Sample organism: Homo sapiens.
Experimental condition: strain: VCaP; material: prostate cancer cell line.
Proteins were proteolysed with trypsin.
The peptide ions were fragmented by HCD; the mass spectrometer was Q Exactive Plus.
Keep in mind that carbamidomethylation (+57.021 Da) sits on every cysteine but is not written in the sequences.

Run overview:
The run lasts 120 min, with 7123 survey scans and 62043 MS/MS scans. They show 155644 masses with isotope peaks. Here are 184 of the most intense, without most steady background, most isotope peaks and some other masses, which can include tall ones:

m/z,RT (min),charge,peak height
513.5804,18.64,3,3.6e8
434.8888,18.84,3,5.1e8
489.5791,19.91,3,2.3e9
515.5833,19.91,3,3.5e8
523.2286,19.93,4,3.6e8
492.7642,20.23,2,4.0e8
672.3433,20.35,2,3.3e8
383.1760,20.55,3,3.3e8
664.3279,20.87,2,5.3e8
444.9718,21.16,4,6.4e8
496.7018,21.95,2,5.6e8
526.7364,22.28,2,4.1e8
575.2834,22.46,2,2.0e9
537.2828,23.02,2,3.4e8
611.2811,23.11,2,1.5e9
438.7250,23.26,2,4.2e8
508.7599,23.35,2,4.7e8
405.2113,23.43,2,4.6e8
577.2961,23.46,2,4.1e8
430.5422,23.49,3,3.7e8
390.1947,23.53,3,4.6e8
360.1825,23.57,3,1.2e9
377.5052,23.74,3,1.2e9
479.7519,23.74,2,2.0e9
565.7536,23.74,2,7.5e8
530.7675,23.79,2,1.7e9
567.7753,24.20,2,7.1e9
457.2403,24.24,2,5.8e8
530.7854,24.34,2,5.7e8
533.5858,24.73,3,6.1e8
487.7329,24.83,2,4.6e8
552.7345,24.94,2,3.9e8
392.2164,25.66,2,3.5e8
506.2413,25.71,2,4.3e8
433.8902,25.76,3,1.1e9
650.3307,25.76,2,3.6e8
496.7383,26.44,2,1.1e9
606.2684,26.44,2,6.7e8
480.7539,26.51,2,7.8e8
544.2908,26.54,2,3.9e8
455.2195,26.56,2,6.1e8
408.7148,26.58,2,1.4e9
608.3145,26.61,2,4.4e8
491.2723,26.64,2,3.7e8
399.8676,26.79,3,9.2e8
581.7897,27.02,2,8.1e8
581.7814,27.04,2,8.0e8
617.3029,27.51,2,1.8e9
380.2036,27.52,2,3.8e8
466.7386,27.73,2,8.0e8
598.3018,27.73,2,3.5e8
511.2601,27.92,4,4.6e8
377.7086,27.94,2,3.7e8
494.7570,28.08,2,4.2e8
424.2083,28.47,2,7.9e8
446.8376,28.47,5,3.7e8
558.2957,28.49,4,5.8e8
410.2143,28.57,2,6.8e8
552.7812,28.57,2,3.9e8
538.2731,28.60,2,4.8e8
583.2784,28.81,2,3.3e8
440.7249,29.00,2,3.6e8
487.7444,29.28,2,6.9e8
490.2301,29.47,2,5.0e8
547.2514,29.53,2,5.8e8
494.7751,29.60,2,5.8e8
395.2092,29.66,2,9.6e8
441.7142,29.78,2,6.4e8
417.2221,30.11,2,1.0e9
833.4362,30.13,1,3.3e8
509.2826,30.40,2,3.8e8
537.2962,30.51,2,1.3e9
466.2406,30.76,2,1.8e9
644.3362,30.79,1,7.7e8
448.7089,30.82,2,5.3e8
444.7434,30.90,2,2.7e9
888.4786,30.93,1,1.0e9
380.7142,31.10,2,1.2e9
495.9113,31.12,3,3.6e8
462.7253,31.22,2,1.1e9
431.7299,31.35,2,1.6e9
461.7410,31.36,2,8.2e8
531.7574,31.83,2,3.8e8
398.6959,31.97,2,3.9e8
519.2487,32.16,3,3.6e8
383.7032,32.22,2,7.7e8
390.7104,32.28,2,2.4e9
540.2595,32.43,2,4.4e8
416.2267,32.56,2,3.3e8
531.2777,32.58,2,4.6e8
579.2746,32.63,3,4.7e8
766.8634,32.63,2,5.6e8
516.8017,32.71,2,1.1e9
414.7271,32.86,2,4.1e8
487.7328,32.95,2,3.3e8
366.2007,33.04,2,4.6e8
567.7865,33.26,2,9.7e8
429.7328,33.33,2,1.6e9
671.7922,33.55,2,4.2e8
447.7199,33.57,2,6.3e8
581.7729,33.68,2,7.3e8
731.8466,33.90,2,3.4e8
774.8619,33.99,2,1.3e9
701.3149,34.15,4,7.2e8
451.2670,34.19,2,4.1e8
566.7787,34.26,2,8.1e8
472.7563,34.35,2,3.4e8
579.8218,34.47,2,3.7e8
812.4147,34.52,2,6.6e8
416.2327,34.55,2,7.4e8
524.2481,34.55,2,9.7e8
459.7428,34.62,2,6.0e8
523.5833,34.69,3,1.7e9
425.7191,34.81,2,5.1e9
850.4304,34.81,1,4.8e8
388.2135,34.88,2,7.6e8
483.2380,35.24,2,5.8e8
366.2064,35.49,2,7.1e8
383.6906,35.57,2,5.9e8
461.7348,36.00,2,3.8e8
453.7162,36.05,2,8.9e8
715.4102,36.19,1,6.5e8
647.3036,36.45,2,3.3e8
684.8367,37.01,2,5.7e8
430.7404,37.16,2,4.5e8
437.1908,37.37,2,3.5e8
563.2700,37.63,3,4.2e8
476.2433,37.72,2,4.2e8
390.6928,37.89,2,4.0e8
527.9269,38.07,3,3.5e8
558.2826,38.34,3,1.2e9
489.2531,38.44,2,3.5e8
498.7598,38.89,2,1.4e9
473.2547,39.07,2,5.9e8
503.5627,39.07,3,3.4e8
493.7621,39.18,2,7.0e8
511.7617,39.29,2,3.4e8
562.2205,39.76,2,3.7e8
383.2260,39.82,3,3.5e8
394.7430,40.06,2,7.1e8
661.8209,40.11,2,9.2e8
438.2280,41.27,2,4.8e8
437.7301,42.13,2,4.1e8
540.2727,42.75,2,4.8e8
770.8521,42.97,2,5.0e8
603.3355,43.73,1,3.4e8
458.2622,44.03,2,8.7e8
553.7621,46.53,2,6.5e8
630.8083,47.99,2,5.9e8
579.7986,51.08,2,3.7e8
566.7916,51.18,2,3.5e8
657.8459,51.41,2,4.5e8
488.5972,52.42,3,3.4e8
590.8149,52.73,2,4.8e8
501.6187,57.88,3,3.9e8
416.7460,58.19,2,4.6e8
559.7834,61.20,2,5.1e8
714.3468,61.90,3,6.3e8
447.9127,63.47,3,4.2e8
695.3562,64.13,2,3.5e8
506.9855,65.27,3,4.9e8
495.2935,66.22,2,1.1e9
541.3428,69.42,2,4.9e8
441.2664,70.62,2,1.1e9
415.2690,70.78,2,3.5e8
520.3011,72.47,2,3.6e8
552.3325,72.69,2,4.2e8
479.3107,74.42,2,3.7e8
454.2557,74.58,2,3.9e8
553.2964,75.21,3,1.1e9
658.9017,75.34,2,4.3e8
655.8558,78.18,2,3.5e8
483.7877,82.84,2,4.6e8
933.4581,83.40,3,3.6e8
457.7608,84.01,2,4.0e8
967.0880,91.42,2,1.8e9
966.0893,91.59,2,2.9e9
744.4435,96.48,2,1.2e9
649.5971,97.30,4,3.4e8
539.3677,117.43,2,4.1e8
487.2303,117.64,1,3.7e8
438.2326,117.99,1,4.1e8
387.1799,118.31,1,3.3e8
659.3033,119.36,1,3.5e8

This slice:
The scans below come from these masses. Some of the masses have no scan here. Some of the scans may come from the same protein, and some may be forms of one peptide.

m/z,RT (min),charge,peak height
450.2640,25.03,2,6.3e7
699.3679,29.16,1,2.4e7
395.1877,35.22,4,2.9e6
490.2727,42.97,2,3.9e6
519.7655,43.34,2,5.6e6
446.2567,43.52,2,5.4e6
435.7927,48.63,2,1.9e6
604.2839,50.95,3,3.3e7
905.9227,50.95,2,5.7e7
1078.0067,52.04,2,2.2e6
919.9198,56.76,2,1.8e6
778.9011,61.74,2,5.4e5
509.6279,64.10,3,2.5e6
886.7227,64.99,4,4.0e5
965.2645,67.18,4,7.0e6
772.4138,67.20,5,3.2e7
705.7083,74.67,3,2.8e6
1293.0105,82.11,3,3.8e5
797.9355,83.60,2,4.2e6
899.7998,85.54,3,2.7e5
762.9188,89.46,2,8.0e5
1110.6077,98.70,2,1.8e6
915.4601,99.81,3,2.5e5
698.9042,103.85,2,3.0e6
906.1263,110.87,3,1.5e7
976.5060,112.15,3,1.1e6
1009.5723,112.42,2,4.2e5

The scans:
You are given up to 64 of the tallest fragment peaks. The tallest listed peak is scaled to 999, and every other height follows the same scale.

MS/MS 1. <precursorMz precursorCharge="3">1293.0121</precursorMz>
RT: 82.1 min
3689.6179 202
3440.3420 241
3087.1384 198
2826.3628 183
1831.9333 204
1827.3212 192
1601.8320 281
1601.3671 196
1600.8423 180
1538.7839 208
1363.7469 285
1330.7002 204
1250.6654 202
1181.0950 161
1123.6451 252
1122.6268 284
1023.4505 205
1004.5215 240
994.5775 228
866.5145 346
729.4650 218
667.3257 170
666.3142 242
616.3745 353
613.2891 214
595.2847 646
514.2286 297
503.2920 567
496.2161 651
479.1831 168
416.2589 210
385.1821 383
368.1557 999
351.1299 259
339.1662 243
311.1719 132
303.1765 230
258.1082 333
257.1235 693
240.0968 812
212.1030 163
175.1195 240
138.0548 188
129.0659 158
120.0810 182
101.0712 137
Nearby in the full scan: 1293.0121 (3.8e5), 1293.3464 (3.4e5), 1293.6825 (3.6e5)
Interpreted peaks:
y_1 +R: 175.1195
y_2 +Q: 303.1765
y_3 +L: 416.2589
y_4 +S: 503.2920
y_5 +L: 616.3745
y_6 +L: 729.4650
y_7 +H: 866.5145
y_8 +Q: 994.5775
y_9 +Q: 1122.6268
y_16^2: 1004.5215
b_2 +EQ: 258.1082
b_4 +QQ: 514.2286
b_5 +V: 613.2891
b_2-H2O: 240.0968
b_3-H2O: 368.1557
b_4-H2O: 496.2161
b_5-H2O: 595.2847
b_6-H2O: 666.3142
internal QQ: 257.1235
internal QQQ: 385.1821
imm. Q: 101.0712
imm. F: 120.0810
Proposed peptide: EQQQVATQQLAFQQQLLQM(+15.99)QQLQQQHLLSLQR (confidence 0.90)
From: Forkhead box protein P1 (FOXP1, Q9H334)

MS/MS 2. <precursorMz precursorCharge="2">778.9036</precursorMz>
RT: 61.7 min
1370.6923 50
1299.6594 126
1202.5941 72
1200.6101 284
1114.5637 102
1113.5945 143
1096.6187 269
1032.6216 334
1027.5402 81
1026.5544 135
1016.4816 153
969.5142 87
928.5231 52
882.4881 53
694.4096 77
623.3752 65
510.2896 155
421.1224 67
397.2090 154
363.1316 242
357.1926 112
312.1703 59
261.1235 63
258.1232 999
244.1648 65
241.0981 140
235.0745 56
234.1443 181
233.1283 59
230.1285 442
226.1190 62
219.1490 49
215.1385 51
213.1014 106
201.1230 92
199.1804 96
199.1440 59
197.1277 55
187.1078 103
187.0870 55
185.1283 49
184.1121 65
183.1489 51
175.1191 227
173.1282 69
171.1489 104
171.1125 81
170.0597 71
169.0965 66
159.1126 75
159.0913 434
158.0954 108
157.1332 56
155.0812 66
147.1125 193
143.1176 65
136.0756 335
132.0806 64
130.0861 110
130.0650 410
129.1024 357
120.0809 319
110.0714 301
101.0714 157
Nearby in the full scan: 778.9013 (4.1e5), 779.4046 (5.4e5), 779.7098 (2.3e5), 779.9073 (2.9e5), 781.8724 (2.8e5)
Interpreted peaks:
y_1 +K: 147.1125
y_2 +S: 234.1443
y_3 +Y: 397.2090
y_4 +L: 510.2896
y_5 +L: 623.3752
y_6 +A: 694.4096
y_8 +ST: 882.4881
y_9 +S: 969.5142
y_10 +G: 1026.5544
y_11 +S: 1113.5945
y_12 +S: 1200.6101
y_13 +V: 1299.6594
y_14 +A: 1370.6923
b_2 +WA: 258.1232
b_3 +V: 357.1926
y_1-H2O: 129.1024
y_1-NH3: 130.0861
a_2: 230.1285
internal AV-CO: 143.1176
internal AL-CO: 157.1332
internal VS-CO: 159.1126
internal VS-H2O: 169.0965
internal AV: 171.1125
internal AL: 185.1283
internal VS: 187.1078
imm. Y: 136.0756
imm. W: 159.0913
Proposed peptide: WAVSSGSSTALLYSK (confidence 0.99)
From: Transcription intermediary factor 1-alpha (TRIM24, O15164)

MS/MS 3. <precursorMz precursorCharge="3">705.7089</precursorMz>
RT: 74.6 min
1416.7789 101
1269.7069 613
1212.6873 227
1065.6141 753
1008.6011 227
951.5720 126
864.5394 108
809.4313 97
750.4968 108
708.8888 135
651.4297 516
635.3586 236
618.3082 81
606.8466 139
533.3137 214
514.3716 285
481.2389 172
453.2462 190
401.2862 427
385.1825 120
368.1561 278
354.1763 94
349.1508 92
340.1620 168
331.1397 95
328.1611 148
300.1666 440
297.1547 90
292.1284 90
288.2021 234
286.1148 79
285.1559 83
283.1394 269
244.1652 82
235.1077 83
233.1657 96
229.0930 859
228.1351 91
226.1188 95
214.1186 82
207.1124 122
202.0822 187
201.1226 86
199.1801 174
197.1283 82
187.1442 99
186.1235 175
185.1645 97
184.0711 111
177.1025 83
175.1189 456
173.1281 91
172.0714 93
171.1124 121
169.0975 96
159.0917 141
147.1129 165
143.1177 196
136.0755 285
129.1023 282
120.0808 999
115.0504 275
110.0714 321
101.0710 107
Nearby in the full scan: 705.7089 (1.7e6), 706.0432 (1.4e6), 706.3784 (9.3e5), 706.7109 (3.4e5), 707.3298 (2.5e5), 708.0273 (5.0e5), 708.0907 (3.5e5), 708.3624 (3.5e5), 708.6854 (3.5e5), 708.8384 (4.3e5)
Interpreted peaks:
y_1 +R: 175.1189
y_2 +L: 288.2021
y_3 +I: 401.2862
y_4 +I: 514.3716
y_5 +H: 651.4297
y_6 +V: 750.4968
y_7 +N: 864.5394
y_8 +S: 951.5720
y_9 +G: 1008.6011
y_10 +G: 1065.6141
y_10^2: 533.3137
y_11 +F: 1212.6873
y_11^2: 606.8466
y_12 +G: 1269.7069
y_12^2: 635.3586
y_13 +F: 1416.7789
y_13^2: 708.8888
y_15^2 +NS: 809.4313
b_2 +GG: 115.0504
b_3 +N: 229.0930
b_4 +V: 328.1611
b_5 +G: 385.1825
b_5-NH3: 368.1561
b_6-NH3: 481.2389
a_4: 300.1666
internal GI-CO: 143.1177
internal GI: 171.1124
internal GN: 172.0714
internal NS-H2O: 184.0711
internal NV-CO: 186.1235
internal NS: 202.0822
internal SF-CO: 207.1124
internal NV: 214.1186
internal IN: 228.1351
internal SF: 235.1077
internal GIN: 285.1559
internal SFG: 292.1284
internal NSF-H2O: 331.1397
internal NSF: 349.1508
imm. H: 110.0714
imm. F: 120.0808
Proposed peptide: GGNVGINSFGFGGSNVHIILR (confidence 0.99)
From: Fatty acid synthase (FASN, P49327)

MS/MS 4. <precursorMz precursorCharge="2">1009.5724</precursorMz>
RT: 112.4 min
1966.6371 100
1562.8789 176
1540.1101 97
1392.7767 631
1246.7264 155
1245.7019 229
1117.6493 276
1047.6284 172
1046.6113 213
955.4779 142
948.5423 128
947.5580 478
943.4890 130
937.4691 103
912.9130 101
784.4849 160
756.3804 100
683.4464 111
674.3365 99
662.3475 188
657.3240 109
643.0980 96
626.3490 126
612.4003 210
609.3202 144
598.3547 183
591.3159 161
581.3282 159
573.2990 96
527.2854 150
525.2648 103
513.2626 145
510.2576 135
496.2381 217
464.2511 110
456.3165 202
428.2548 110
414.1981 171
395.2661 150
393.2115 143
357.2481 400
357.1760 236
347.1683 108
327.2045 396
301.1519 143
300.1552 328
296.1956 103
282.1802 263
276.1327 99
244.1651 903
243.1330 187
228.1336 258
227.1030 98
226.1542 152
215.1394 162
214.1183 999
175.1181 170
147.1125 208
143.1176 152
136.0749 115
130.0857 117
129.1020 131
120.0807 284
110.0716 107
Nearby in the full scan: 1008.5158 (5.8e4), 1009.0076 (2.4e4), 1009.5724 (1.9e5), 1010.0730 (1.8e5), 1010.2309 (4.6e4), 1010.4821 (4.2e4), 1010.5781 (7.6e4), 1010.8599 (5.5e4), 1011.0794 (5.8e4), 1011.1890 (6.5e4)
Interpreted peaks:
y_1 +K: 147.1125
y_2 +P: 244.1651
y_3 +L: 357.2481
y_4 +V: 456.3165
y_6 +GV: 612.4003
y_7 +A: 683.4464
y_8 +T: 784.4849
y_9 +Y: 947.5580
y_10 +V: 1046.6113
y_11 +A: 1117.6493
y_12 +Q: 1245.7019
y_13 +F: 1392.7767
y_15 +GI: 1562.8789
b_2 +VN: 214.1183
b_3 +L: 327.2045
b_5 +EG: 513.2626
b_6 +I: 626.3490
y_1-H2O: 129.1020
y_1-NH3: 130.0857
y_2-H2O: 226.1542
b_5-NH3: 496.2381
b_6-NH3: 609.3202
b_7-NH3: 756.3804
b_9-NH3: 955.4779
a_6: 598.3547
internal LE-CO: 215.1394
internal NL: 228.1336
internal LE: 243.1330
internal FQ: 276.1327
internal LEG: 300.1552
internal FQA: 347.1683
internal NLE: 357.1760
internal NLEG: 414.1981
imm. F: 120.0807
imm. Y: 136.0749
Proposed peptide: VNLEGIFQAVYTAGVVLPK (confidence 0.99)
From: Glycylpeptide N-tetradecanoyltransferase 2 (NMT2, O60551)

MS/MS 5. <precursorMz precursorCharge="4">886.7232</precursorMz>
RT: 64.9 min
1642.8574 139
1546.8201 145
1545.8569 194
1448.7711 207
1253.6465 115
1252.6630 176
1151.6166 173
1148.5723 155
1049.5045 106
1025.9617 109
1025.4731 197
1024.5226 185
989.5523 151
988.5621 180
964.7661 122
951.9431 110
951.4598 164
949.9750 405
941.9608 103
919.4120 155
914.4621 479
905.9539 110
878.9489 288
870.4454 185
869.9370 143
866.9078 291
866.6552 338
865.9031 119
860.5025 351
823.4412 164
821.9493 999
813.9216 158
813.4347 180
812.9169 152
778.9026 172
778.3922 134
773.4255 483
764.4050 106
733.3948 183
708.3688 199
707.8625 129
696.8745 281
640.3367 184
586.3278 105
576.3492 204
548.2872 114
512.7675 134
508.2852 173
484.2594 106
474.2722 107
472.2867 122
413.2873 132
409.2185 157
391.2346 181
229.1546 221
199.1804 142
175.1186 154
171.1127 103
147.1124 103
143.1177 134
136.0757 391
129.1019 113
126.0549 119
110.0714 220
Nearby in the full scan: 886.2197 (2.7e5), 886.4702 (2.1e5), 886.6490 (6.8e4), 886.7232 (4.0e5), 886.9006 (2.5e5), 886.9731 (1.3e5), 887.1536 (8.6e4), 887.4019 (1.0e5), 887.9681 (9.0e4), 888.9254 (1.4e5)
Interpreted peaks: -
Proposed peptide: not identified

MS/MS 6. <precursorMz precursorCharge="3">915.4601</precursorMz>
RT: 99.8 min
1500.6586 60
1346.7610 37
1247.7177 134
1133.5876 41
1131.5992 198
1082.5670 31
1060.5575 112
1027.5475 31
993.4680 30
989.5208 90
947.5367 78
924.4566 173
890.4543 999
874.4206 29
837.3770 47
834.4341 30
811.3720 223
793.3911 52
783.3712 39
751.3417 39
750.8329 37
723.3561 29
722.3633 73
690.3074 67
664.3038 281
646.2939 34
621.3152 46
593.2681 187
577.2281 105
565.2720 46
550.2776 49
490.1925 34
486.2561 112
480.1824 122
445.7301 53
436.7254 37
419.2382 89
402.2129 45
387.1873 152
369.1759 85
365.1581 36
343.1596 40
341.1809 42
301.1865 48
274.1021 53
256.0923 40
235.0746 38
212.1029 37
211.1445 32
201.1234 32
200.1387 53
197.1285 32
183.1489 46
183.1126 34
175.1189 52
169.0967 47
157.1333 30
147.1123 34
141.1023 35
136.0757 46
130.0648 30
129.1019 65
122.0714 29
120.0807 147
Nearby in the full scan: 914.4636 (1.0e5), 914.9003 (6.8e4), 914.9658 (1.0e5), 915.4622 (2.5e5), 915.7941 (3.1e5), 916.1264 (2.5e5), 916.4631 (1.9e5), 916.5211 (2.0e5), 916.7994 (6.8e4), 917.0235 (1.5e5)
Interpreted peaks:
y_1 +R: 175.1189
y_3 +PF: 419.2382
y_4 +M: 550.2776
y_5 +A: 621.3152
y_6 +T: 722.3633
y_7 +A: 793.3911
y_8 +P: 890.4543
y_8^2: 445.7301
y_9 +V: 989.5208
y_10 +A: 1060.5575
y_11 +A: 1131.5992
b_13: 1500.6586
b_13^2: 750.8329
y_3-NH3: 402.2129
y_8-H2O^2: 436.7254
y_9-H2O^2: 486.2561
internal PA-CO: 141.1023
internal PA: 169.0967
internal LS-H2O: 183.1126
internal VP: 197.1285
internal LS: 201.1234
internal PATA: 341.1809
internal LND: 343.1596
imm. F: 120.0807
Proposed peptide: (+27.99)-HSQDLAFLSMLNDIAAVPATAMPFR (confidence 0.85)
From: Fatty acid synthase (FASN, P49327)

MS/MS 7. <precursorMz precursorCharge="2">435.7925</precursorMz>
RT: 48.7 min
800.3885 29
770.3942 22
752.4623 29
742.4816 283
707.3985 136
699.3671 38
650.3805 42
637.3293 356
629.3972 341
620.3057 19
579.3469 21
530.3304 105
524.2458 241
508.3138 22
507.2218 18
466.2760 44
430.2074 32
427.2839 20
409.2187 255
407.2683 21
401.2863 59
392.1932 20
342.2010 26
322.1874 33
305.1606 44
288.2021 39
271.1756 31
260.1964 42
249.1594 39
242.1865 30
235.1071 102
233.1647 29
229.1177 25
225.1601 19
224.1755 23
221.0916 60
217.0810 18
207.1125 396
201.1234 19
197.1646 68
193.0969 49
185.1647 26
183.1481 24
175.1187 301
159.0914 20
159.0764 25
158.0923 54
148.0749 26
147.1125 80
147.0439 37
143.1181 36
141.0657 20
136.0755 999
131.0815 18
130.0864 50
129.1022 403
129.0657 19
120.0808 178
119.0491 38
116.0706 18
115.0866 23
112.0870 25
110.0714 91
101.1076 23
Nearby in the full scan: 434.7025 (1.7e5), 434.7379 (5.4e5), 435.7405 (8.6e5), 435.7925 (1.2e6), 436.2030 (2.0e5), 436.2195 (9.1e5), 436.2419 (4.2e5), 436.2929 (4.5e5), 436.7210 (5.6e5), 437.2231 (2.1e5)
Interpreted peaks:
y_1 +R: 175.1187
y_2 +L: 288.2021
y_3 +L: 401.2863
y_4 +E: 530.3304
y_5 +V: 629.3972
y_6 +L: 742.4816
b_2 +KL: 242.1865
y_1-NH3: 158.0923
y_2-NH3: 271.1756
b_2-H2O: 224.1755
b_2-NH3: 225.1601
a_1: 101.1076
internal LVE: 342.2010
imm. R-NH3: 112.0870
Proposed peptide: KLVELLR (confidence 0.95)
From: Lon protease homolog, mitochondrial (LONP1, P36776) (or a close relative)

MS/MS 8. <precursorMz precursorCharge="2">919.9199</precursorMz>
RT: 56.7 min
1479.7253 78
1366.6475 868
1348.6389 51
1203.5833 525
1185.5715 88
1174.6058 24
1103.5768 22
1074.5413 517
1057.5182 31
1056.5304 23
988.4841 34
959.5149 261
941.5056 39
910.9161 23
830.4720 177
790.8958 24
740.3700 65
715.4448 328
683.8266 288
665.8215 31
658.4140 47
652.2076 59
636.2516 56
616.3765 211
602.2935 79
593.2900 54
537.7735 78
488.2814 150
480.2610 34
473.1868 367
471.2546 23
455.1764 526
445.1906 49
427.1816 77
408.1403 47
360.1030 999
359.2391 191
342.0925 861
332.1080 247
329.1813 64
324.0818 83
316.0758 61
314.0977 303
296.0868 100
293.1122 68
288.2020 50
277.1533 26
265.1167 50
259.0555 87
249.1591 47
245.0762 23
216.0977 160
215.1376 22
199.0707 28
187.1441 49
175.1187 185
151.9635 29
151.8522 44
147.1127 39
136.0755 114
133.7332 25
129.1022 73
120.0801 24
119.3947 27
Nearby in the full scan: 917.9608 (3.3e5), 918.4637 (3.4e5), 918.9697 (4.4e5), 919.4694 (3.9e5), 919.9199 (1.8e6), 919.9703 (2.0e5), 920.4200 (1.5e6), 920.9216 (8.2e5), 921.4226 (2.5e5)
Interpreted peaks:
y_1 +R: 175.1187
y_2 +I: 288.2020
y_3 +A: 359.2391
y_4 +E: 488.2814
y_5 +K: 616.3765
y_6 +V: 715.4448
y_7 +D: 830.4720
y_8 +E: 959.5149
y_8^2: 480.2610
y_9 +D: 1074.5413
y_9^2: 537.7735
y_10 +E: 1203.5833
y_10^2: 602.2935
y_11 +Y: 1366.6475
y_11^2: 683.8266
y_12 +I: 1479.7253
y_12^2: 740.3700
y_13^2 +T: 790.8958
b_2 +(+27.99)-DD: 259.0555
b_3 +T: 360.1030
b_4 +I: 473.1868
b_5 +Y: 636.2516
y_4-NH3: 471.2546
y_8-H2O: 941.5056
y_9-H2O: 1056.5304
y_9-NH3: 1057.5182
y_10-H2O: 1185.5715
y_10-H2O^2: 593.2900
y_11-H2O: 1348.6389
b_3-H2O: 342.0925
b_4-H2O: 455.1764
a_3: 332.1080
a_4: 445.1906
parent-H2O^2: 910.9161
internal TI-CO: 187.1441
internal TI: 215.1376
internal ED: 245.0762
internal IY-CO: 249.1591
internal YE-CO: 265.1167
internal IY: 277.1533
internal YE: 293.1122
internal KEA: 329.1813
internal YED: 408.1403
imm. Y: 136.0755
Proposed peptide: (+27.99)-DDTIYEDEDVKEAIR (confidence 0.90)
From: Cytochrome b-c1 complex subunit 7 (UQCRB, P14927)

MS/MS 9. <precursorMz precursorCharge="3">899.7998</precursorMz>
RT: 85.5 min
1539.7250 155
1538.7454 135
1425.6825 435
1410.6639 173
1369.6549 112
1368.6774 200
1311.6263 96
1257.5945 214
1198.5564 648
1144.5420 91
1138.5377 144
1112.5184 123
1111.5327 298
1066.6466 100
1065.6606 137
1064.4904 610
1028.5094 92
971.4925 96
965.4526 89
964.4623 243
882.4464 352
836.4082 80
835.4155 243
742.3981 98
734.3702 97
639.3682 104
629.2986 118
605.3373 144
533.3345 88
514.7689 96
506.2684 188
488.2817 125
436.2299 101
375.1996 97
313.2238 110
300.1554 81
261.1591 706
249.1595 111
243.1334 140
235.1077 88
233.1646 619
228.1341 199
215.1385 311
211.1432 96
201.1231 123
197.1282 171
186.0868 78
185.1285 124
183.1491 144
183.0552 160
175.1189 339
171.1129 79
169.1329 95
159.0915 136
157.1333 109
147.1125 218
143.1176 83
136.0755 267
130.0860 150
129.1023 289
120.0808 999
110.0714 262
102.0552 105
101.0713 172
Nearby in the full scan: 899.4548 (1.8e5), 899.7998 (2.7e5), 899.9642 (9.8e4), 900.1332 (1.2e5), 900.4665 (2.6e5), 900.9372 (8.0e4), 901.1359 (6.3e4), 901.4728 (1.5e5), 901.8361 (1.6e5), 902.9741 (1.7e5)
Interpreted peaks: -
Proposed peptide: no peptide assigned

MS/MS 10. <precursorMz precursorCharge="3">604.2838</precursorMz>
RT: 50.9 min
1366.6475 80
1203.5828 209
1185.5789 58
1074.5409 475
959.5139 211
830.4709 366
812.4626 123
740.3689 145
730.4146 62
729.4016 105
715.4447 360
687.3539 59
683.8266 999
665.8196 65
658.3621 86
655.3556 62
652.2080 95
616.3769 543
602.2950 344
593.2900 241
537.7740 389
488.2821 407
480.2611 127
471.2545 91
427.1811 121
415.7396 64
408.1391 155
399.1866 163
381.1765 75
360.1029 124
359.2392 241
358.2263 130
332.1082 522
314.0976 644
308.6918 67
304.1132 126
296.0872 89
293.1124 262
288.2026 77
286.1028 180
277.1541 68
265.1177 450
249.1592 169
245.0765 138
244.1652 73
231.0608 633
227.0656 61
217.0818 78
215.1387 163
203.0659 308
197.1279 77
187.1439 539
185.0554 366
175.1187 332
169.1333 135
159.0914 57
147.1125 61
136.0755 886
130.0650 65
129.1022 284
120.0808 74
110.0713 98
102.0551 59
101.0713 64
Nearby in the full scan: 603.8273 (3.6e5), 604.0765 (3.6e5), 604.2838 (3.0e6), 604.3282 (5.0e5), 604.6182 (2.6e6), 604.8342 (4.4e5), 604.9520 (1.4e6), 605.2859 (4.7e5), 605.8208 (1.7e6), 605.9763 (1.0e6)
Against scan 8, the neutral mass is about 28.00 Da lighter. The peaks in common include that scan's y_8^2, y_9, y_9^2, y_10, y_10^2, y_11, y_11^2 and y_12^2. Moved by the same mass: scan 8's b_2 to 231.0608, b_3 to 332.1082.
Interpreted peaks:
y_1 +R: 175.1187
y_2 +I: 288.2026
y_3 +A: 359.2392
y_4 +E: 488.2821
y_5 +K: 616.3769
y_5^2: 308.6918
y_6 +V: 715.4447
y_6^2: 358.2263
y_7 +D: 830.4709
y_7^2: 415.7396
y_8 +E: 959.5139
y_8^2: 480.2611
y_9 +D: 1074.5409
y_9^2: 537.7740
y_10 +E: 1203.5828
y_10^2: 602.2950
y_11 +Y: 1366.6475
y_11^2: 683.8266
y_12^2 +I: 740.3689
b_2 +DD: 231.0608
b_3 +T: 332.1082
y_4-NH3: 471.2545
y_7-H2O: 812.4626
y_10-H2O: 1185.5789
y_10-H2O^2: 593.2900
b_3-H2O: 314.0976
b_4-H2O: 427.1811
a_2: 203.0659
a_3: 304.1132
internal TI-CO: 187.1439
internal TI-H2O: 197.1279
internal TI: 215.1387
internal DT: 217.0818
internal ED-H2O: 227.0656
internal ED: 245.0765
internal IY-CO: 249.1592
internal YE-CO: 265.1177
internal IY: 277.1541
internal YE: 293.1124
internal DED: 360.1029
internal YED: 408.1391
imm. E: 102.0551
imm. Y: 136.0755
Proposed peptide: DDTIYEDEDVKEAIR (confidence 0.99)
From: Cytochrome b-c1 complex subunit 7 (UQCRB, P14927)

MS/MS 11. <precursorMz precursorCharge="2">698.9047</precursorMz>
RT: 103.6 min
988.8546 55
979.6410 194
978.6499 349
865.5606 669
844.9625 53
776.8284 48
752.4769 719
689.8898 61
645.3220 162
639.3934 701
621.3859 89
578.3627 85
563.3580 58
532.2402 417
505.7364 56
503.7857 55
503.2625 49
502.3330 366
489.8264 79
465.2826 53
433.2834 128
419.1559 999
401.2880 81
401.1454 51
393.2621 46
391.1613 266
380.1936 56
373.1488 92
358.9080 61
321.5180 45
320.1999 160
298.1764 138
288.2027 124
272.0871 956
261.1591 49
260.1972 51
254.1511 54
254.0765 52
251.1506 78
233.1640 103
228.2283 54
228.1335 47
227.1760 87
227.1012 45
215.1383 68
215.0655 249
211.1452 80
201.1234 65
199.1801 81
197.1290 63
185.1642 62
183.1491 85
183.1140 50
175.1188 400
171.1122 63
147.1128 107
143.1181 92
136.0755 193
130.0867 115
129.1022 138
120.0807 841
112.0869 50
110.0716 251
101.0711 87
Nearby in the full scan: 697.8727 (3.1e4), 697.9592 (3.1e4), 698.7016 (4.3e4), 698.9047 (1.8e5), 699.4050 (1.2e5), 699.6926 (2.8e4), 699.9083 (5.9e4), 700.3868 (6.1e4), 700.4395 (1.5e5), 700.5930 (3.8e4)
Interpreted peaks:
y_1 +R: 175.1188
y_2 +L: 288.2027
y_3 +L: 401.2880
y_4 +T: 502.3330
y_5 +H: 639.3934
y_6 +L: 752.4769
y_7 +L: 865.5606
y_7^2: 433.2834
y_8 +L: 978.6499
y_8^2: 489.8264
y_9^2 +F: 563.3580
b_2 +(+27.99)-EG: 215.0655
b_3 +G: 272.0871
b_4 +F: 419.1559
b_5 +L: 532.2402
b_6 +L: 645.3220
y_5-H2O: 621.3859
b_3-H2O: 254.0765
b_4-H2O: 401.1454
a_4: 391.1613
parent-H2O^2: 689.8898
internal TL-H2O: 197.1290
internal LL-CO: 199.1801
internal TL: 215.1383
internal LL: 227.1760
internal FL-CO: 233.1640
internal LH: 251.1506
internal FL: 261.1591
internal LLHT: 465.2826
imm. H: 110.0716
imm. R-NH3: 112.0869
imm. F: 120.0807
Proposed peptide: (+27.99)-EGGFLLLHTLLR (confidence 0.90)
From: Fatty acid synthase (FASN, P49327)

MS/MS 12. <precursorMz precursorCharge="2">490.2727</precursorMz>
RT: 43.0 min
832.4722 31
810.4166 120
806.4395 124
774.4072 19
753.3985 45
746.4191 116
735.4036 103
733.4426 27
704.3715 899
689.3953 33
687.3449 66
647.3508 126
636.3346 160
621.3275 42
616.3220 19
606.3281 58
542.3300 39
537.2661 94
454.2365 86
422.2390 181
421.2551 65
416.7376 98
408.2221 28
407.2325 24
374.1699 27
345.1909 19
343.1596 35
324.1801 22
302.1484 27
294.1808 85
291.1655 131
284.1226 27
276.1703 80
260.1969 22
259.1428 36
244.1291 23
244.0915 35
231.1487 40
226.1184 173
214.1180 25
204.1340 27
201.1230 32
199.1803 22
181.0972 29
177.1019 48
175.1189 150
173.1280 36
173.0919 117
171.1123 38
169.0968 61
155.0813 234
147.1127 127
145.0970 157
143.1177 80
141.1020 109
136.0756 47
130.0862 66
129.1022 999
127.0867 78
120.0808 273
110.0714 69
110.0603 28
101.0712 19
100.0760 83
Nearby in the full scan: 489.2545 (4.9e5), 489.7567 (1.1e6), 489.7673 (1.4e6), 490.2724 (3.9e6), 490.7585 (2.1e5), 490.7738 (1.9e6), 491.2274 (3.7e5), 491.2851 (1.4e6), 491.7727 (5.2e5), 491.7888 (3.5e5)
Interpreted peaks:
y_1 +R: 175.1189
y_3 +FV: 421.2551
y_5 +PE: 647.3508
y_5^2: 324.1801
y_6 +G: 704.3715
y_7 +K: 832.4722
y_7^2: 416.7376
b_2 +FK: 276.1703
y_6-NH3: 687.3449
y_7-NH3^2: 408.2221
b_2-NH3: 259.1428
internal GPE: 284.1226
internal PEF: 374.1699
imm. F: 120.0808
Proposed peptide: FKGPEFVR (confidence 0.85)
From: Serrate RNA effector molecule homolog (SRRT, Q9BXP5)
Likely interfering peptide: ATAVVDGAFK (2+, m/z 489.77): y_1 147.1127, b_2 173.0919, b_3 244.1291, y_2 294.1808, y_4 422.2390, y_5 537.2661, y_6 636.3346, y_7 735.4036, y_8 806.4395

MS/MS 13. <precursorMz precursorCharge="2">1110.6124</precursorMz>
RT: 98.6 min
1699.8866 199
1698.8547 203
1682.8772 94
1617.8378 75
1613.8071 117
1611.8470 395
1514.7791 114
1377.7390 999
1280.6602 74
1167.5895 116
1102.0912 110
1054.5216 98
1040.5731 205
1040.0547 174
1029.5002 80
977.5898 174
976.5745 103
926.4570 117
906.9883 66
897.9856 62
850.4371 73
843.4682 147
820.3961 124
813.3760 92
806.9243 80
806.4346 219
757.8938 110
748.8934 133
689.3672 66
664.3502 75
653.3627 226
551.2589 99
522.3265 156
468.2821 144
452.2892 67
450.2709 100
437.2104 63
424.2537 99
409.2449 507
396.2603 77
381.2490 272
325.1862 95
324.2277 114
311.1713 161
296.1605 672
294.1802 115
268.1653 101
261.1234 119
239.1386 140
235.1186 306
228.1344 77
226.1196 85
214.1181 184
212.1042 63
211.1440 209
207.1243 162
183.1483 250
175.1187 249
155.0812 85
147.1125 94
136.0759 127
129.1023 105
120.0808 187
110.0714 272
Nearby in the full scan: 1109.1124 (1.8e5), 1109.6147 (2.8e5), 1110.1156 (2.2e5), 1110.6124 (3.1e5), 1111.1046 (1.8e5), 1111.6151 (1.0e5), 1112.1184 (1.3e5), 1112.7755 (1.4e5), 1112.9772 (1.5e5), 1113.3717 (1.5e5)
Interpreted peaks:
y_1 +R: 175.1187
y_7: 813.3760
y_8 +L: 926.4570
y_9 +Q: 1054.5216
y_10 +L: 1167.5895
y_11 +L: 1280.6602
y_12 +P: 1377.7390
y_12^2: 689.3672
y_13 +H: 1514.7791
y_13^2: 757.8938
y_14 +P: 1611.8470
y_14^2: 806.4346
y_15 +S: 1698.8547
y_19^2: 1040.0547
b_2 +(+27.99)-IP: 239.1386
b_3 +G: 296.1605
b_4 +L: 409.2449
b_5 +L: 522.3265
b_8 +SPH: 843.4682
y_13-H2O^2: 748.8934
y_16-NH3^2: 897.9856
b_17-NH3^2: 906.9883
a_2: 211.1440
a_3: 268.1653
a_4: 381.2490
parent-NH3^2: 1102.0912
internal PG: 155.0812
internal PH-CO: 207.1243
internal PH: 235.1186
internal PLL: 324.2277
internal PLLQ: 452.2892
internal PGLLS: 468.2821
imm. H: 110.0714
imm. Y: 136.0759
Proposed peptide: (+27.99)-IPGLLSPHPLLQLSYTATDR (confidence 0.85)
From: Fatty acid synthase (FASN, P49327)

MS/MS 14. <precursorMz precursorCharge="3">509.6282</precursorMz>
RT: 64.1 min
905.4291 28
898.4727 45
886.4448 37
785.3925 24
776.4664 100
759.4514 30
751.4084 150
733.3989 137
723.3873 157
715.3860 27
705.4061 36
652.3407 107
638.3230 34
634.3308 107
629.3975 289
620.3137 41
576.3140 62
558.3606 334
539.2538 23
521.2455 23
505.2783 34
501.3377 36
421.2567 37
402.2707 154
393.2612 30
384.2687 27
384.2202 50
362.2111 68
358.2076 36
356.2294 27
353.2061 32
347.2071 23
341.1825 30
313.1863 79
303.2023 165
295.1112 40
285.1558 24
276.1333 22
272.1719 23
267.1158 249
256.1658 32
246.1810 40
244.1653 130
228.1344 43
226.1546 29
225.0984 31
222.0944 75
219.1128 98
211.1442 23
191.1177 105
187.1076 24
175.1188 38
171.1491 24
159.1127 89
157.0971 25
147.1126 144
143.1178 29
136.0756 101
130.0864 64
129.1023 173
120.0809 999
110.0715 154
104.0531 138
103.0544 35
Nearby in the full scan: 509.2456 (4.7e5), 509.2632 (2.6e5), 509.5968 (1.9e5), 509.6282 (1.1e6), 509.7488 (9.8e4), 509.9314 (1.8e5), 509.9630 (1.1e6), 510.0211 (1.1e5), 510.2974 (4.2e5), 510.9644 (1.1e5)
Interpreted peaks:
y_1 +K: 147.1126
y_2 +V: 246.1810
y_3 +G: 303.2023
y_4 +V: 402.2707
y_5 +V: 501.3377
y_6 +G: 558.3606
y_7 +A: 629.3975
y_8 +F: 776.4664
b_4: 421.2567
b_7 +SGS: 652.3407
b_8 +V: 751.4084
b_9 +F: 898.4727
y_1-H2O: 129.1023
y_1-NH3: 130.0864
b_7-H2O: 634.3308
b_8-H2O: 733.3989
a_2: 143.1178
a_4: 393.2612
internal GV: 157.0971
internal SV-CO: 159.1127
internal SV: 187.1076
internal FA-CO: 191.1177
internal FA: 219.1128
internal HS: 225.0984
internal AGV: 228.1344
internal GVV: 256.1658
internal FAG: 276.1333
internal GVVG: 313.1863
imm. H: 110.0715
imm. F: 120.0809
Proposed peptide: IGLHSGSVFAGVVGVK (confidence 0.99)
From: Guanylate cyclase soluble subunit alpha-1 (GUCY1A1, Q02108)

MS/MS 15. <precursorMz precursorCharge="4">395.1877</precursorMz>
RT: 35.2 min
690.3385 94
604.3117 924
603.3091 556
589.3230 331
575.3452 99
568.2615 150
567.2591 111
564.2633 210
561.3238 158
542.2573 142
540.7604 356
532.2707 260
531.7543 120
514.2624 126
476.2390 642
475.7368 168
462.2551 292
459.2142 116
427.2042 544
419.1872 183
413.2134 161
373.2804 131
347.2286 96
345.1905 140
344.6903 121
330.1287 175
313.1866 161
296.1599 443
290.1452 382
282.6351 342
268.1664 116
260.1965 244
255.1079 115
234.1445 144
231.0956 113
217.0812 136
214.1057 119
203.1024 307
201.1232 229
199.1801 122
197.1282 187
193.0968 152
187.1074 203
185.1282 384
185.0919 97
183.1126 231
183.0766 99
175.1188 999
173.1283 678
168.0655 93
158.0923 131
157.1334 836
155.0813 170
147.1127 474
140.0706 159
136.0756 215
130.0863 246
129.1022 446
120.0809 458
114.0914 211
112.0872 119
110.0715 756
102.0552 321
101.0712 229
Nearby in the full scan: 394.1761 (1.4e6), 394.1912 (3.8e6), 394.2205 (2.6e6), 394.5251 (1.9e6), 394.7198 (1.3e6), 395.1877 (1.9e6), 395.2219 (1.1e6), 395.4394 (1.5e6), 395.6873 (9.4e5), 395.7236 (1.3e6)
Interpreted peaks:
y_1 +R: 175.1188
y_2 +D: 290.1452
y_3 +H: 427.2042
y_3^2: 214.1057
y_4 +H: 564.2633
y_4^2: 282.6351
b_3 +(+27.99)-LDR: 413.2134
b_4 +E: 542.2573
y_1-NH3: 158.0923
y_7-H2O^2: 459.2142
b_9-H2O^2: 567.2591
a_1: 114.0914
a_4: 514.2624
imm. E: 102.0552
imm. H: 110.0715
imm. R-NH3: 112.0872
Proposed peptide: (+27.99)-LDRETEELHHDR (confidence 0.85)
From: Endothelial differentiation-related factor 1 (EDF1, O60869)

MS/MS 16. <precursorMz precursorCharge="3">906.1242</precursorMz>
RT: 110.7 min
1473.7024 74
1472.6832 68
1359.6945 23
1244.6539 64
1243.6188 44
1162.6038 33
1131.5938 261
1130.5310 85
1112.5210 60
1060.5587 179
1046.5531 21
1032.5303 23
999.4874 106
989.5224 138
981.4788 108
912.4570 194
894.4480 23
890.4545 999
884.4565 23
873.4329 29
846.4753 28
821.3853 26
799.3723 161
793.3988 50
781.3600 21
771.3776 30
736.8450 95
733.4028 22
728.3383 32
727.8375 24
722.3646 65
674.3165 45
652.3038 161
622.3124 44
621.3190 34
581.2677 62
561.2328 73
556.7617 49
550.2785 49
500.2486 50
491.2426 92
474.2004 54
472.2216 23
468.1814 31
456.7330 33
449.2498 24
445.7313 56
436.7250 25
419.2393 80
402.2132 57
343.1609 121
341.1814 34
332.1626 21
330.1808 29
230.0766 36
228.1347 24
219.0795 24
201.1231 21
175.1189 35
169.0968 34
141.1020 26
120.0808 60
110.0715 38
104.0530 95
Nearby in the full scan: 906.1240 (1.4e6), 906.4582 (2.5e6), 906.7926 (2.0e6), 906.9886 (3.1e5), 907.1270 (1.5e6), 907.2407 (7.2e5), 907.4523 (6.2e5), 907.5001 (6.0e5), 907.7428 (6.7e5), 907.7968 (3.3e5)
Compared with scan 6, the neutral mass is about 28.01 Da lighter. Shared peaks include scan 6's y_5, y_6, y_7, y_8, y_8^2, y_9, y_10 and y_11. Moved by the same mass, divided by the ion's charge: scan 6's b_13 to 1472.6832, b_13^2 to 736.8450.
Interpreted peaks:
y_1 +R: 175.1189
y_3 +PF: 419.2393
y_4 +M: 550.2785
y_5 +A: 621.3190
y_6 +T: 722.3646
y_7 +A: 793.3988
y_8 +P: 890.4545
y_8^2: 445.7313
y_9 +V: 989.5224
y_10 +A: 1060.5587
y_11 +A: 1131.5938
b_4: 468.1814
b_5 +L: 581.2677
b_6 +A: 652.3038
b_7 +F: 799.3723
b_8 +L: 912.4570
b_8^2: 456.7330
b_9 +S: 999.4874
b_9^2: 500.2486
b_10 +M: 1130.5310
b_11 +L: 1243.6188
b_11^2: 622.3124
b_13 +ND: 1472.6832
b_13^2: 736.8450
y_3-NH3: 402.2132
y_8-NH3: 873.4329
y_8-H2O^2: 436.7250
b_7-H2O: 781.3600
b_8-H2O: 894.4480
b_9-H2O: 981.4788
b_9-H2O^2: 491.2426
b_10-H2O: 1112.5210
b_10-H2O^2: 556.7617
b_13-H2O^2: 727.8375
b_13-NH3^2: 728.3383
a_7: 771.3776
a_8: 884.4565
internal PA-CO: 141.1020
internal PA: 169.0968
internal LS: 201.1231
internal SM: 219.0795
internal LN: 228.1347
internal ND: 230.0766
internal LSM: 332.1626
internal PATA: 341.1814
internal LND: 343.1609
internal PATAM: 472.2216
internal MLND: 474.2004
imm. M: 104.0530
imm. H: 110.0715
imm. F: 120.0808
Proposed peptide: HSQDLAFLSMLNDIAAVPATAMPFR (confidence 0.99)
From: Fatty acid synthase (FASN, P49327)

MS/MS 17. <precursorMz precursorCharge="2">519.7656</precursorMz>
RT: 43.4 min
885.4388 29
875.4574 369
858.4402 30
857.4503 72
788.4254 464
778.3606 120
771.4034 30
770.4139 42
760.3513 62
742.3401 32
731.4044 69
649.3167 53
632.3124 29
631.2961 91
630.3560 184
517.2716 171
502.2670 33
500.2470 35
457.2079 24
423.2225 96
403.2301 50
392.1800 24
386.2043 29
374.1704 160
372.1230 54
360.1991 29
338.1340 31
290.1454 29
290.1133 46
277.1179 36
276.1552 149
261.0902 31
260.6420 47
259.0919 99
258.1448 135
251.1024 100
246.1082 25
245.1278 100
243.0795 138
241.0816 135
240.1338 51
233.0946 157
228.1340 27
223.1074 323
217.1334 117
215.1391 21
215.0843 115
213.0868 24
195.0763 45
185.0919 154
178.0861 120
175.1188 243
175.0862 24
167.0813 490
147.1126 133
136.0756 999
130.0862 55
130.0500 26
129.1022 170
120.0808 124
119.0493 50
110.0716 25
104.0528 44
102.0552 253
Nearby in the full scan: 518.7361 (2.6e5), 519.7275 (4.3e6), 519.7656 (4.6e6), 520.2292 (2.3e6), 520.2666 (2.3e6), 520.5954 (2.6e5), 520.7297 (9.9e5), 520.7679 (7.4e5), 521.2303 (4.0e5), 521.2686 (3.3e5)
Interpreted peaks:
y_1 +R: 175.1188
y_2 +D: 290.1454
y_3 +L: 403.2301
y_4 +N: 517.2716
y_5 +L: 630.3560
y_6 +T: 731.4044
y_7 +G: 788.4254
y_8 +S: 875.4574
b_2 +YS: 251.1024
y_3-NH3: 386.2043
y_4-NH3: 500.2470
y_7-H2O: 770.4139
y_7-NH3: 771.4034
y_8-H2O: 857.4503
b_2-H2O: 233.0946
b_3-H2O: 290.1133
a_2: 223.1074
internal TL: 215.1391
internal LN: 228.1340
internal SGT: 246.1082
imm. Y: 136.0756
Proposed peptide: YSGTLNLDR (confidence 0.99)
From: Fatty acid synthase (FASN, P49327)

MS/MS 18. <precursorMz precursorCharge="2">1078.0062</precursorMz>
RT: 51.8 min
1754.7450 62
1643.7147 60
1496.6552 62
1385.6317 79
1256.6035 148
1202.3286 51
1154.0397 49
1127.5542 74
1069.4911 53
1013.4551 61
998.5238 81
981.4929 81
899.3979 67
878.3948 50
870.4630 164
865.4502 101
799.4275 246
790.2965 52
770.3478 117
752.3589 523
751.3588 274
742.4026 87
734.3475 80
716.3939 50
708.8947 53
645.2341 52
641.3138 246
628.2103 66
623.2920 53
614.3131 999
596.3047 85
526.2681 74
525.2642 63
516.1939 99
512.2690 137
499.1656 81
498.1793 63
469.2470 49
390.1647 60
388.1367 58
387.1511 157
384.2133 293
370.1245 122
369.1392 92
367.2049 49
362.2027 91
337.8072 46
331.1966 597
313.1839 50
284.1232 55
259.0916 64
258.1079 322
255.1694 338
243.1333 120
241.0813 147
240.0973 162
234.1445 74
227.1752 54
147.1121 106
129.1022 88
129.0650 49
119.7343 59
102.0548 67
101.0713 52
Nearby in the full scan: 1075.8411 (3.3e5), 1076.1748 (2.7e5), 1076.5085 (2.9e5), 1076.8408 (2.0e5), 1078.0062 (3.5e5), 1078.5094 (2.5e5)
Interpreted peaks:
y_1 +K: 147.1121
y_2 +S: 234.1445
y_3 +P: 331.1966
y_6 +PGE: 614.3131
y_7 +K: 742.4026
y_8 +G: 799.4275
y_9 +A: 870.4630
y_10 +Q: 998.5238
y_11 +E: 1127.5542
y_12 +E: 1256.6035
y_13 +E: 1385.6317
y_15 +EE: 1643.7147
b_2 +(+27.99)-IL: 255.1694
b_3 +E: 384.2133
b_4 +Q: 512.2690
b_5 +E: 641.3138
b_6 +E: 770.3478
b_7 +E: 899.3979
y_1-H2O: 129.1022
y_3-H2O: 313.1839
y_6-H2O: 596.3047
y_10-NH3: 981.4929
y_16-NH3: 1754.7450
b_5-H2O: 623.2920
a_2: 227.1752
parent-NH3^2: 1069.4911
internal AG: 129.0650
internal EQ-H2O: 240.0973
internal EE-H2O: 241.0813
internal LE: 243.1333
internal EQ: 258.1079
internal EE: 259.0916
internal PGE: 284.1232
internal EQE-H2O: 369.1392
internal EQE: 387.1511
internal EQEE: 516.1939
imm. Q: 101.0713
imm. E: 102.0548
Proposed peptide: (+27.99)-ILEQEEEEEQAGKPGEPSK (confidence 0.90)
From: Serrate RNA effector molecule homolog (SRRT, Q9BXP5)

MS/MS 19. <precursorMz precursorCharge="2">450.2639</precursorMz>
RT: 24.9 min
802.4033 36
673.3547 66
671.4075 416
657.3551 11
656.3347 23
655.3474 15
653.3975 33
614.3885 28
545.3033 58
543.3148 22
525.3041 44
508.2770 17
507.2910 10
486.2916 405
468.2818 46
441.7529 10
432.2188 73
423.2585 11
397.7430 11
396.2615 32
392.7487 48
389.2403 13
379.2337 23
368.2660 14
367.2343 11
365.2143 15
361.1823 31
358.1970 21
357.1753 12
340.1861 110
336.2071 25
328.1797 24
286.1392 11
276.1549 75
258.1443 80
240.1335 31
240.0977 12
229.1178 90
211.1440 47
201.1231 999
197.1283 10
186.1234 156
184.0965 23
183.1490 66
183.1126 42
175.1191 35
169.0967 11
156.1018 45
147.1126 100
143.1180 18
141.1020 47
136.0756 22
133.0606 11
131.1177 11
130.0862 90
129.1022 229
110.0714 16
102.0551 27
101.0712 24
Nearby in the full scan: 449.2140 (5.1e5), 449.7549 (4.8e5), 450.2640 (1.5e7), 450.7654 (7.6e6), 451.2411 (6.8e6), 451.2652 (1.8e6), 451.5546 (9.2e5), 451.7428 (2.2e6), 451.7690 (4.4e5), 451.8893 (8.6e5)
Interpreted peaks:
y_1 +K: 147.1126
y_2 +E: 276.1549
y_3 +I: 389.2403
y_4 +P: 486.2916
y_5 +K: 614.3885
y_6 +G: 671.4075
y_6^2: 336.2071
y_7^2 +I: 392.7487
b_2 +DI: 229.1178
b_3 +G: 286.1392
y_1-H2O: 129.1022
y_1-NH3: 130.0862
y_4-H2O: 468.2818
y_6-H2O: 653.3975
a_2: 201.1231
a_3: 258.1443
parent-NH3^2: 441.7529
internal PI-CO: 183.1490
internal GK: 186.1234
internal PI: 211.1440
internal PIE: 340.1861
internal IGKP: 396.2615
imm. E: 102.0551
Proposed peptide: DIGKPIEK (confidence 0.99)
From: Endothelial differentiation-related factor 1 (EDF1, O60869)
Likely interfering peptide: VEQLAGER (2+, m/z 451.24): y_1 175.1191, b_3 357.1753, y_3 361.1823, y_4 432.2188, y_5 545.3033, y_7 802.4033

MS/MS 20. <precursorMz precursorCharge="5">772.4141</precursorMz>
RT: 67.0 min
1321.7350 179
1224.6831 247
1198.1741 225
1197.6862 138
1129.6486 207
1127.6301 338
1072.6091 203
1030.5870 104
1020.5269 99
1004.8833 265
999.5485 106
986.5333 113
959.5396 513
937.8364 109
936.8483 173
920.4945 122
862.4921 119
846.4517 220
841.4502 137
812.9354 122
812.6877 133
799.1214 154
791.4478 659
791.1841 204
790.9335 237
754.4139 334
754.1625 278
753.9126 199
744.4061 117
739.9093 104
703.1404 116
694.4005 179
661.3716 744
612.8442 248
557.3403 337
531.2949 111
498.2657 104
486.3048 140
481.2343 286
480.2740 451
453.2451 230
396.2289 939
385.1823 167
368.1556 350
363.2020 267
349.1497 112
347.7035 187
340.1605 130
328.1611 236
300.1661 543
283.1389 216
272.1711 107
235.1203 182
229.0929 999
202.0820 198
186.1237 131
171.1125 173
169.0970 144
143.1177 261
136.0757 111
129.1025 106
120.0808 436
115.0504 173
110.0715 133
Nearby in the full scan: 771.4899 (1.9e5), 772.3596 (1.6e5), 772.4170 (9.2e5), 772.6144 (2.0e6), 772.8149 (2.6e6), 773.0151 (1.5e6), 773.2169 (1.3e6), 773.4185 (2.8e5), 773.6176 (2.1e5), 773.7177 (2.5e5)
Compared with scan 3, the neutral mass is about 1742.93 Da heavier. Recurring here: that scan's b_2, b_3, b_4 and b_5.
Interpreted peaks:
y_2 +PR: 272.1711
y_4 +TL: 486.3048
y_5 +A: 557.3403
y_6 +H: 694.4005
y_6^2: 347.7035
y_7 +P: 791.4478
y_7^2: 396.2289
y_8 +A: 862.4921
y_9 +P: 959.5396
y_9^2: 480.2740
y_10 +A: 1030.5870
y_11 +P: 1127.6301
y_12 +P: 1224.6831
y_12^2: 612.8442
y_13 +P: 1321.7350
y_13^2: 661.3716
y_20^2: 1072.6091
y_22^2 +HI: 1197.6862
y_27^3: 936.8483
y_29^3 +GF: 1004.8833
b_2 +GG: 115.0504
b_3 +N: 229.0929
b_4 +V: 328.1611
b_5 +G: 385.1823
b_6 +I: 498.2657
b_5-NH3: 368.1556
b_6-NH3: 481.2343
a_4: 300.1661
internal GI-CO: 143.1177
internal PA: 169.0970
internal GI: 171.1125
internal NS: 202.0820
internal PH: 235.1203
internal NSF: 349.1497
internal PPPA: 363.2020
internal PPPAPA: 531.2949
imm. H: 110.0715
imm. F: 120.0808
Proposed peptide: GGNVGINSFGFGGSNVHIILRPNTQPPPAPAPHATLPR (confidence 0.99)
From: Fatty acid synthase (FASN, P49327)

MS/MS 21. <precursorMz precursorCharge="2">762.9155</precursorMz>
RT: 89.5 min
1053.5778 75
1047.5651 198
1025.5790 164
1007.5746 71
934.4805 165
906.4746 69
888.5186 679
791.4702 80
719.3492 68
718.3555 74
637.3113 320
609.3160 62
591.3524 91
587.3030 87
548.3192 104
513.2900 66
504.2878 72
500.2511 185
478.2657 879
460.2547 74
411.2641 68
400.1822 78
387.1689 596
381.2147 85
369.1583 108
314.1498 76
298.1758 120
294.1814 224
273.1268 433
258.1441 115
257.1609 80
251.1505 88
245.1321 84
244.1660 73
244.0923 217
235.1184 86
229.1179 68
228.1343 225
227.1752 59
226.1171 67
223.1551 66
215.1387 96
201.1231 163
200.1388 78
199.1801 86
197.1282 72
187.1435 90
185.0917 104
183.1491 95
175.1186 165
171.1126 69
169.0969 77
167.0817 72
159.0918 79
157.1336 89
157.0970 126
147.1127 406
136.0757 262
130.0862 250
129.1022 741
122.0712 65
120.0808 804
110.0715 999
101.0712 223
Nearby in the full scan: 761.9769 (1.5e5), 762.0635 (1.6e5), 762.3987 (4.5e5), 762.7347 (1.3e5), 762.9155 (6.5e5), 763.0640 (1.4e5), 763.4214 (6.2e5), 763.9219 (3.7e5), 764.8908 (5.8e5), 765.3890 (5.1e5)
Interpreted peaks:
y_1 +K: 147.1127
y_2 +F: 294.1814
y_3 +S: 381.2147
y_4 +P: 478.2657
y_5 +L: 591.3524
y_7 +SL: 791.4702
y_8 +P: 888.5186
y_9 +H: 1025.5790
y_9^2: 513.2900
b_2 +(+27.99)-ML: 273.1268
b_3 +N: 387.1689
b_4 +I: 500.2511
b_5 +H: 637.3113
b_8 +PSL: 934.4805
b_9 +L: 1047.5651
y_1-H2O: 129.1022
y_1-NH3: 130.0862
y_4-H2O: 460.2547
y_9-H2O: 1007.5746
y_9-H2O^2: 504.2878
b_3-H2O: 369.1583
a_2: 245.1321
a_5: 609.3160
internal PS-CO: 157.0970
internal PS-H2O: 167.0817
internal PS: 185.0917
internal LL-CO: 199.1801
internal LN-CO: 200.1388
internal SL: 201.1231
internal IH-CO: 223.1551
internal LL: 227.1752
internal LN: 228.1343
internal HP: 235.1184
internal IH: 251.1505
internal PSL: 298.1758
imm. H: 110.0715
imm. F: 120.0808
Proposed peptide: (+27.99)-MLNIHPSLLPSFK (confidence 0.85)
From: Trifunctional purine biosynthetic protein adenosine-3 (GART, P22102)

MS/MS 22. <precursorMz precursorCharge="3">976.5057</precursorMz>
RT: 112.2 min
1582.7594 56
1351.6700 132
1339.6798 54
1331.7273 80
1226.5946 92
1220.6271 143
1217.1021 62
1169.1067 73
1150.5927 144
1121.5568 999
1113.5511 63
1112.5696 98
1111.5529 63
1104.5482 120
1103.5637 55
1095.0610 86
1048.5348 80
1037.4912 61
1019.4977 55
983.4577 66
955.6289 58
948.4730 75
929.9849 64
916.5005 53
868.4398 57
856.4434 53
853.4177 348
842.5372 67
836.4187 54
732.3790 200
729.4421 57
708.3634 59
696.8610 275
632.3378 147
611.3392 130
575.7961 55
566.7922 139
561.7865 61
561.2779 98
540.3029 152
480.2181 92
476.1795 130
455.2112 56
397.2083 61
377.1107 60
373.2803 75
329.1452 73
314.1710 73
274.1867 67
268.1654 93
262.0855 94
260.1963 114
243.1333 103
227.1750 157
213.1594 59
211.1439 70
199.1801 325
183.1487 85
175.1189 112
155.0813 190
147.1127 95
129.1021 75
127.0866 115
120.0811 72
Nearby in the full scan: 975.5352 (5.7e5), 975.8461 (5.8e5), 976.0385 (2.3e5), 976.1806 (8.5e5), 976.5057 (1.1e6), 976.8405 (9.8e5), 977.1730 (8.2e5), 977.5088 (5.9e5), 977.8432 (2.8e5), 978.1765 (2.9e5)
Interpreted peaks:
y_1 +R: 175.1189
y_2 +V: 274.1867
y_6: 708.3634
y_7 +Q: 836.4187
y_10 +PTS: 1121.5568
y_10^2: 561.2779
y_11 +V: 1220.6271
y_12 +M: 1351.6700
b_4: 480.2181
b_7 +PYI: 853.4177
b_9 +PS: 1037.4912
b_10 +I: 1150.5927
b_10^2: 575.7961
b_11^2 +L: 632.3378
b_12^2 +E: 696.8610
b_13^2 +A: 732.3790
b_9-H2O: 1019.4977
b_10-H2O^2: 566.7922
internal IP-CO: 183.1487
internal IL-CO: 199.1801
internal IP: 211.1439
internal IL: 227.1750
internal LE: 243.1333
internal LEA: 314.1710
internal PSILE: 540.3029
internal PSILEA: 611.3392
imm. F: 120.0811
Proposed peptide: N(+0.98)HVQPYIPSILEALMVPTSQGFTEVR (confidence 0.90); else NHVQ(+0.98)PYIPSILEALMVPTSQGFTEVR (confidence 0.10)
From: Protein Niban 2 (NIBAN2, Q96TA1)

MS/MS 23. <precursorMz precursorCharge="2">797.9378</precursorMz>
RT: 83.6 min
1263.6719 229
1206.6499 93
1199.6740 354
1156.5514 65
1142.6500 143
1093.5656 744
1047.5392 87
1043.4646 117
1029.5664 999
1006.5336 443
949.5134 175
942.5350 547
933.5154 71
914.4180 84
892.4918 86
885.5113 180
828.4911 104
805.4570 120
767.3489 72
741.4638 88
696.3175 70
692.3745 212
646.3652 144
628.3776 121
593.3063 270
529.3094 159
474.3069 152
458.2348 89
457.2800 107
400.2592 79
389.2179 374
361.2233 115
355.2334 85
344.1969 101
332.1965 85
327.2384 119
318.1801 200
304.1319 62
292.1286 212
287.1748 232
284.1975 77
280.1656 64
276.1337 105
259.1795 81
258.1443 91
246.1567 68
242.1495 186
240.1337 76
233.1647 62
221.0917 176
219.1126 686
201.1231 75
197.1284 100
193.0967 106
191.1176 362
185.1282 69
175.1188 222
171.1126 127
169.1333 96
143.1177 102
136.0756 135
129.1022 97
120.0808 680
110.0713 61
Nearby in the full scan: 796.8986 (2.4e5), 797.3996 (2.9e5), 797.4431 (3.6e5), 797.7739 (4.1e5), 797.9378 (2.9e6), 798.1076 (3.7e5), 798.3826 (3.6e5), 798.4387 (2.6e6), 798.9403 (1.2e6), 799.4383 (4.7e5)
Interpreted peaks:
y_1 +R: 175.1188
y_2 +A: 246.1567
y_5 +SM(+15.99)L: 593.3063
y_6 +V: 692.3745
y_7 +L: 805.4570
y_8 +S: 892.4918
y_9 +G: 949.5134
y_10 +G: 1006.5336
y_11 +S: 1093.5656
y_12 +L: 1206.6499
y_13 +G: 1263.6719
b_2 +FA: 219.1126
b_3 +L: 332.1965
b_4 +G: 389.2179
y_5-CH4SO: 529.3094
y_6-CH4SO: 628.3776
y_7-CH4SO: 741.4638
y_8-CH4SO: 828.4911
y_9-CH4SO: 885.5113
y_10-CH4SO: 942.5350
y_11-CH4SO: 1029.5664
y_12-CH4SO: 1142.6500
y_13-CH4SO: 1199.6740
a_2: 191.1176
a_4: 361.2233
internal LG-CO: 143.1177
internal LG: 171.1126
internal AL: 185.1282
internal LS: 201.1231
internal GLS-H2O: 240.1337
internal ALG: 242.1495
internal GLS: 258.1443
internal LGL: 284.1975
internal ALGL: 355.2334
imm. F: 120.0808
Proposed peptide: FALGLSGGSLVSM(+15.99)LAR (confidence 0.99)
From: 6-phosphogluconolactonase (PGLS, O95336)
Likely interfering peptide: GYAFIEFASFEDAK (2+, m/z 797.88): b_2 221.0917, b_3 292.1286, y_6 696.3175, y_9 1043.4646, y_10 1156.5514

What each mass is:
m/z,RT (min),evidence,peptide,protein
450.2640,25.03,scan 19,DIGKPIEK,EDF1
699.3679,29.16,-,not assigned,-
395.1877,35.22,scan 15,(+27.99)-LDRETEELHHDR,EDF1
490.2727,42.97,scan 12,FKGPEFVR,SRRT
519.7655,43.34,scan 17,YSGTLNLDR,FASN
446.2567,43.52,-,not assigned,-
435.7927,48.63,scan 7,KLVELLR,LONP1 (or a close relative)
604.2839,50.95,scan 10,DDTIYEDEDVKEAIR,UQCRB
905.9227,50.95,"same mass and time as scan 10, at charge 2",DDTIYEDEDVKEAIR,UQCRB
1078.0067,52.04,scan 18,(+27.99)-ILEQEEEEEQAGKPGEPSK,SRRT
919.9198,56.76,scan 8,(+27.99)-DDTIYEDEDVKEAIR,UQCRB
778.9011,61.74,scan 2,WAVSSGSSTALLYSK,TRIM24
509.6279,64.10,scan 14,IGLHSGSVFAGVVGVK,GUCY1A1
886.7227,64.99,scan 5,not assigned,-
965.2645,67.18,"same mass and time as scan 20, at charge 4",GGNVGINSFGFGGSNVHIILRPNTQPPPAPAPHATLPR,FASN
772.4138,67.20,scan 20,GGNVGINSFGFGGSNVHIILRPNTQPPPAPAPHATLPR,FASN
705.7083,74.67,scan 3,GGNVGINSFGFGGSNVHIILR,FASN
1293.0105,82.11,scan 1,EQQQVATQQLAFQQQLLQM(+15.99)QQLQQQHLLSLQR,FOXP1
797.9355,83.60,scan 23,FALGLSGGSLVSM(+15.99)LAR,PGLS
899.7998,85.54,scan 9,not assigned,-
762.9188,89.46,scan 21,(+27.99)-MLNIHPSLLPSFK,GART
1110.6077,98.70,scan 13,(+27.99)-IPGLLSPHPLLQLSYTATDR,FASN
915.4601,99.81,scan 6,(+27.99)-HSQDLAFLSMLNDIAAVPATAMPFR,FASN
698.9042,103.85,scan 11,(+27.99)-EGGFLLLHTLLR,FASN
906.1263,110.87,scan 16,HSQDLAFLSMLNDIAAVPATAMPFR,FASN
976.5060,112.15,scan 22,N(+0.98)HVQPYIPSILEALMVPTSQGFTEVR (site uncertain),NIBAN2
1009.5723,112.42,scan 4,VNLEGIFQAVYTAGVVLPK,NMT2

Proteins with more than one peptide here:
- Scans 3, 6, 11, 13, 16, 17 and 20: 6 peptides of Fatty acid synthase (FASN, P49327). These scans cover residues 385-422, 444-468, 1256-1275, 1338-1349 and 1996-2004 of its 2511 residues.
- Scans 12 and 18: 2 peptides of Serrate RNA effector molecule homolog (SRRT, Q9BXP5). These scans cover residues 267-285 and 722-729 of its 876 residues.
- Scans 15 and 19: 2 peptides of Endothelial differentiation-related factor 1 (EDF1, O60869). These scans cover residues 61-72 and 136-143 of its 148 residues.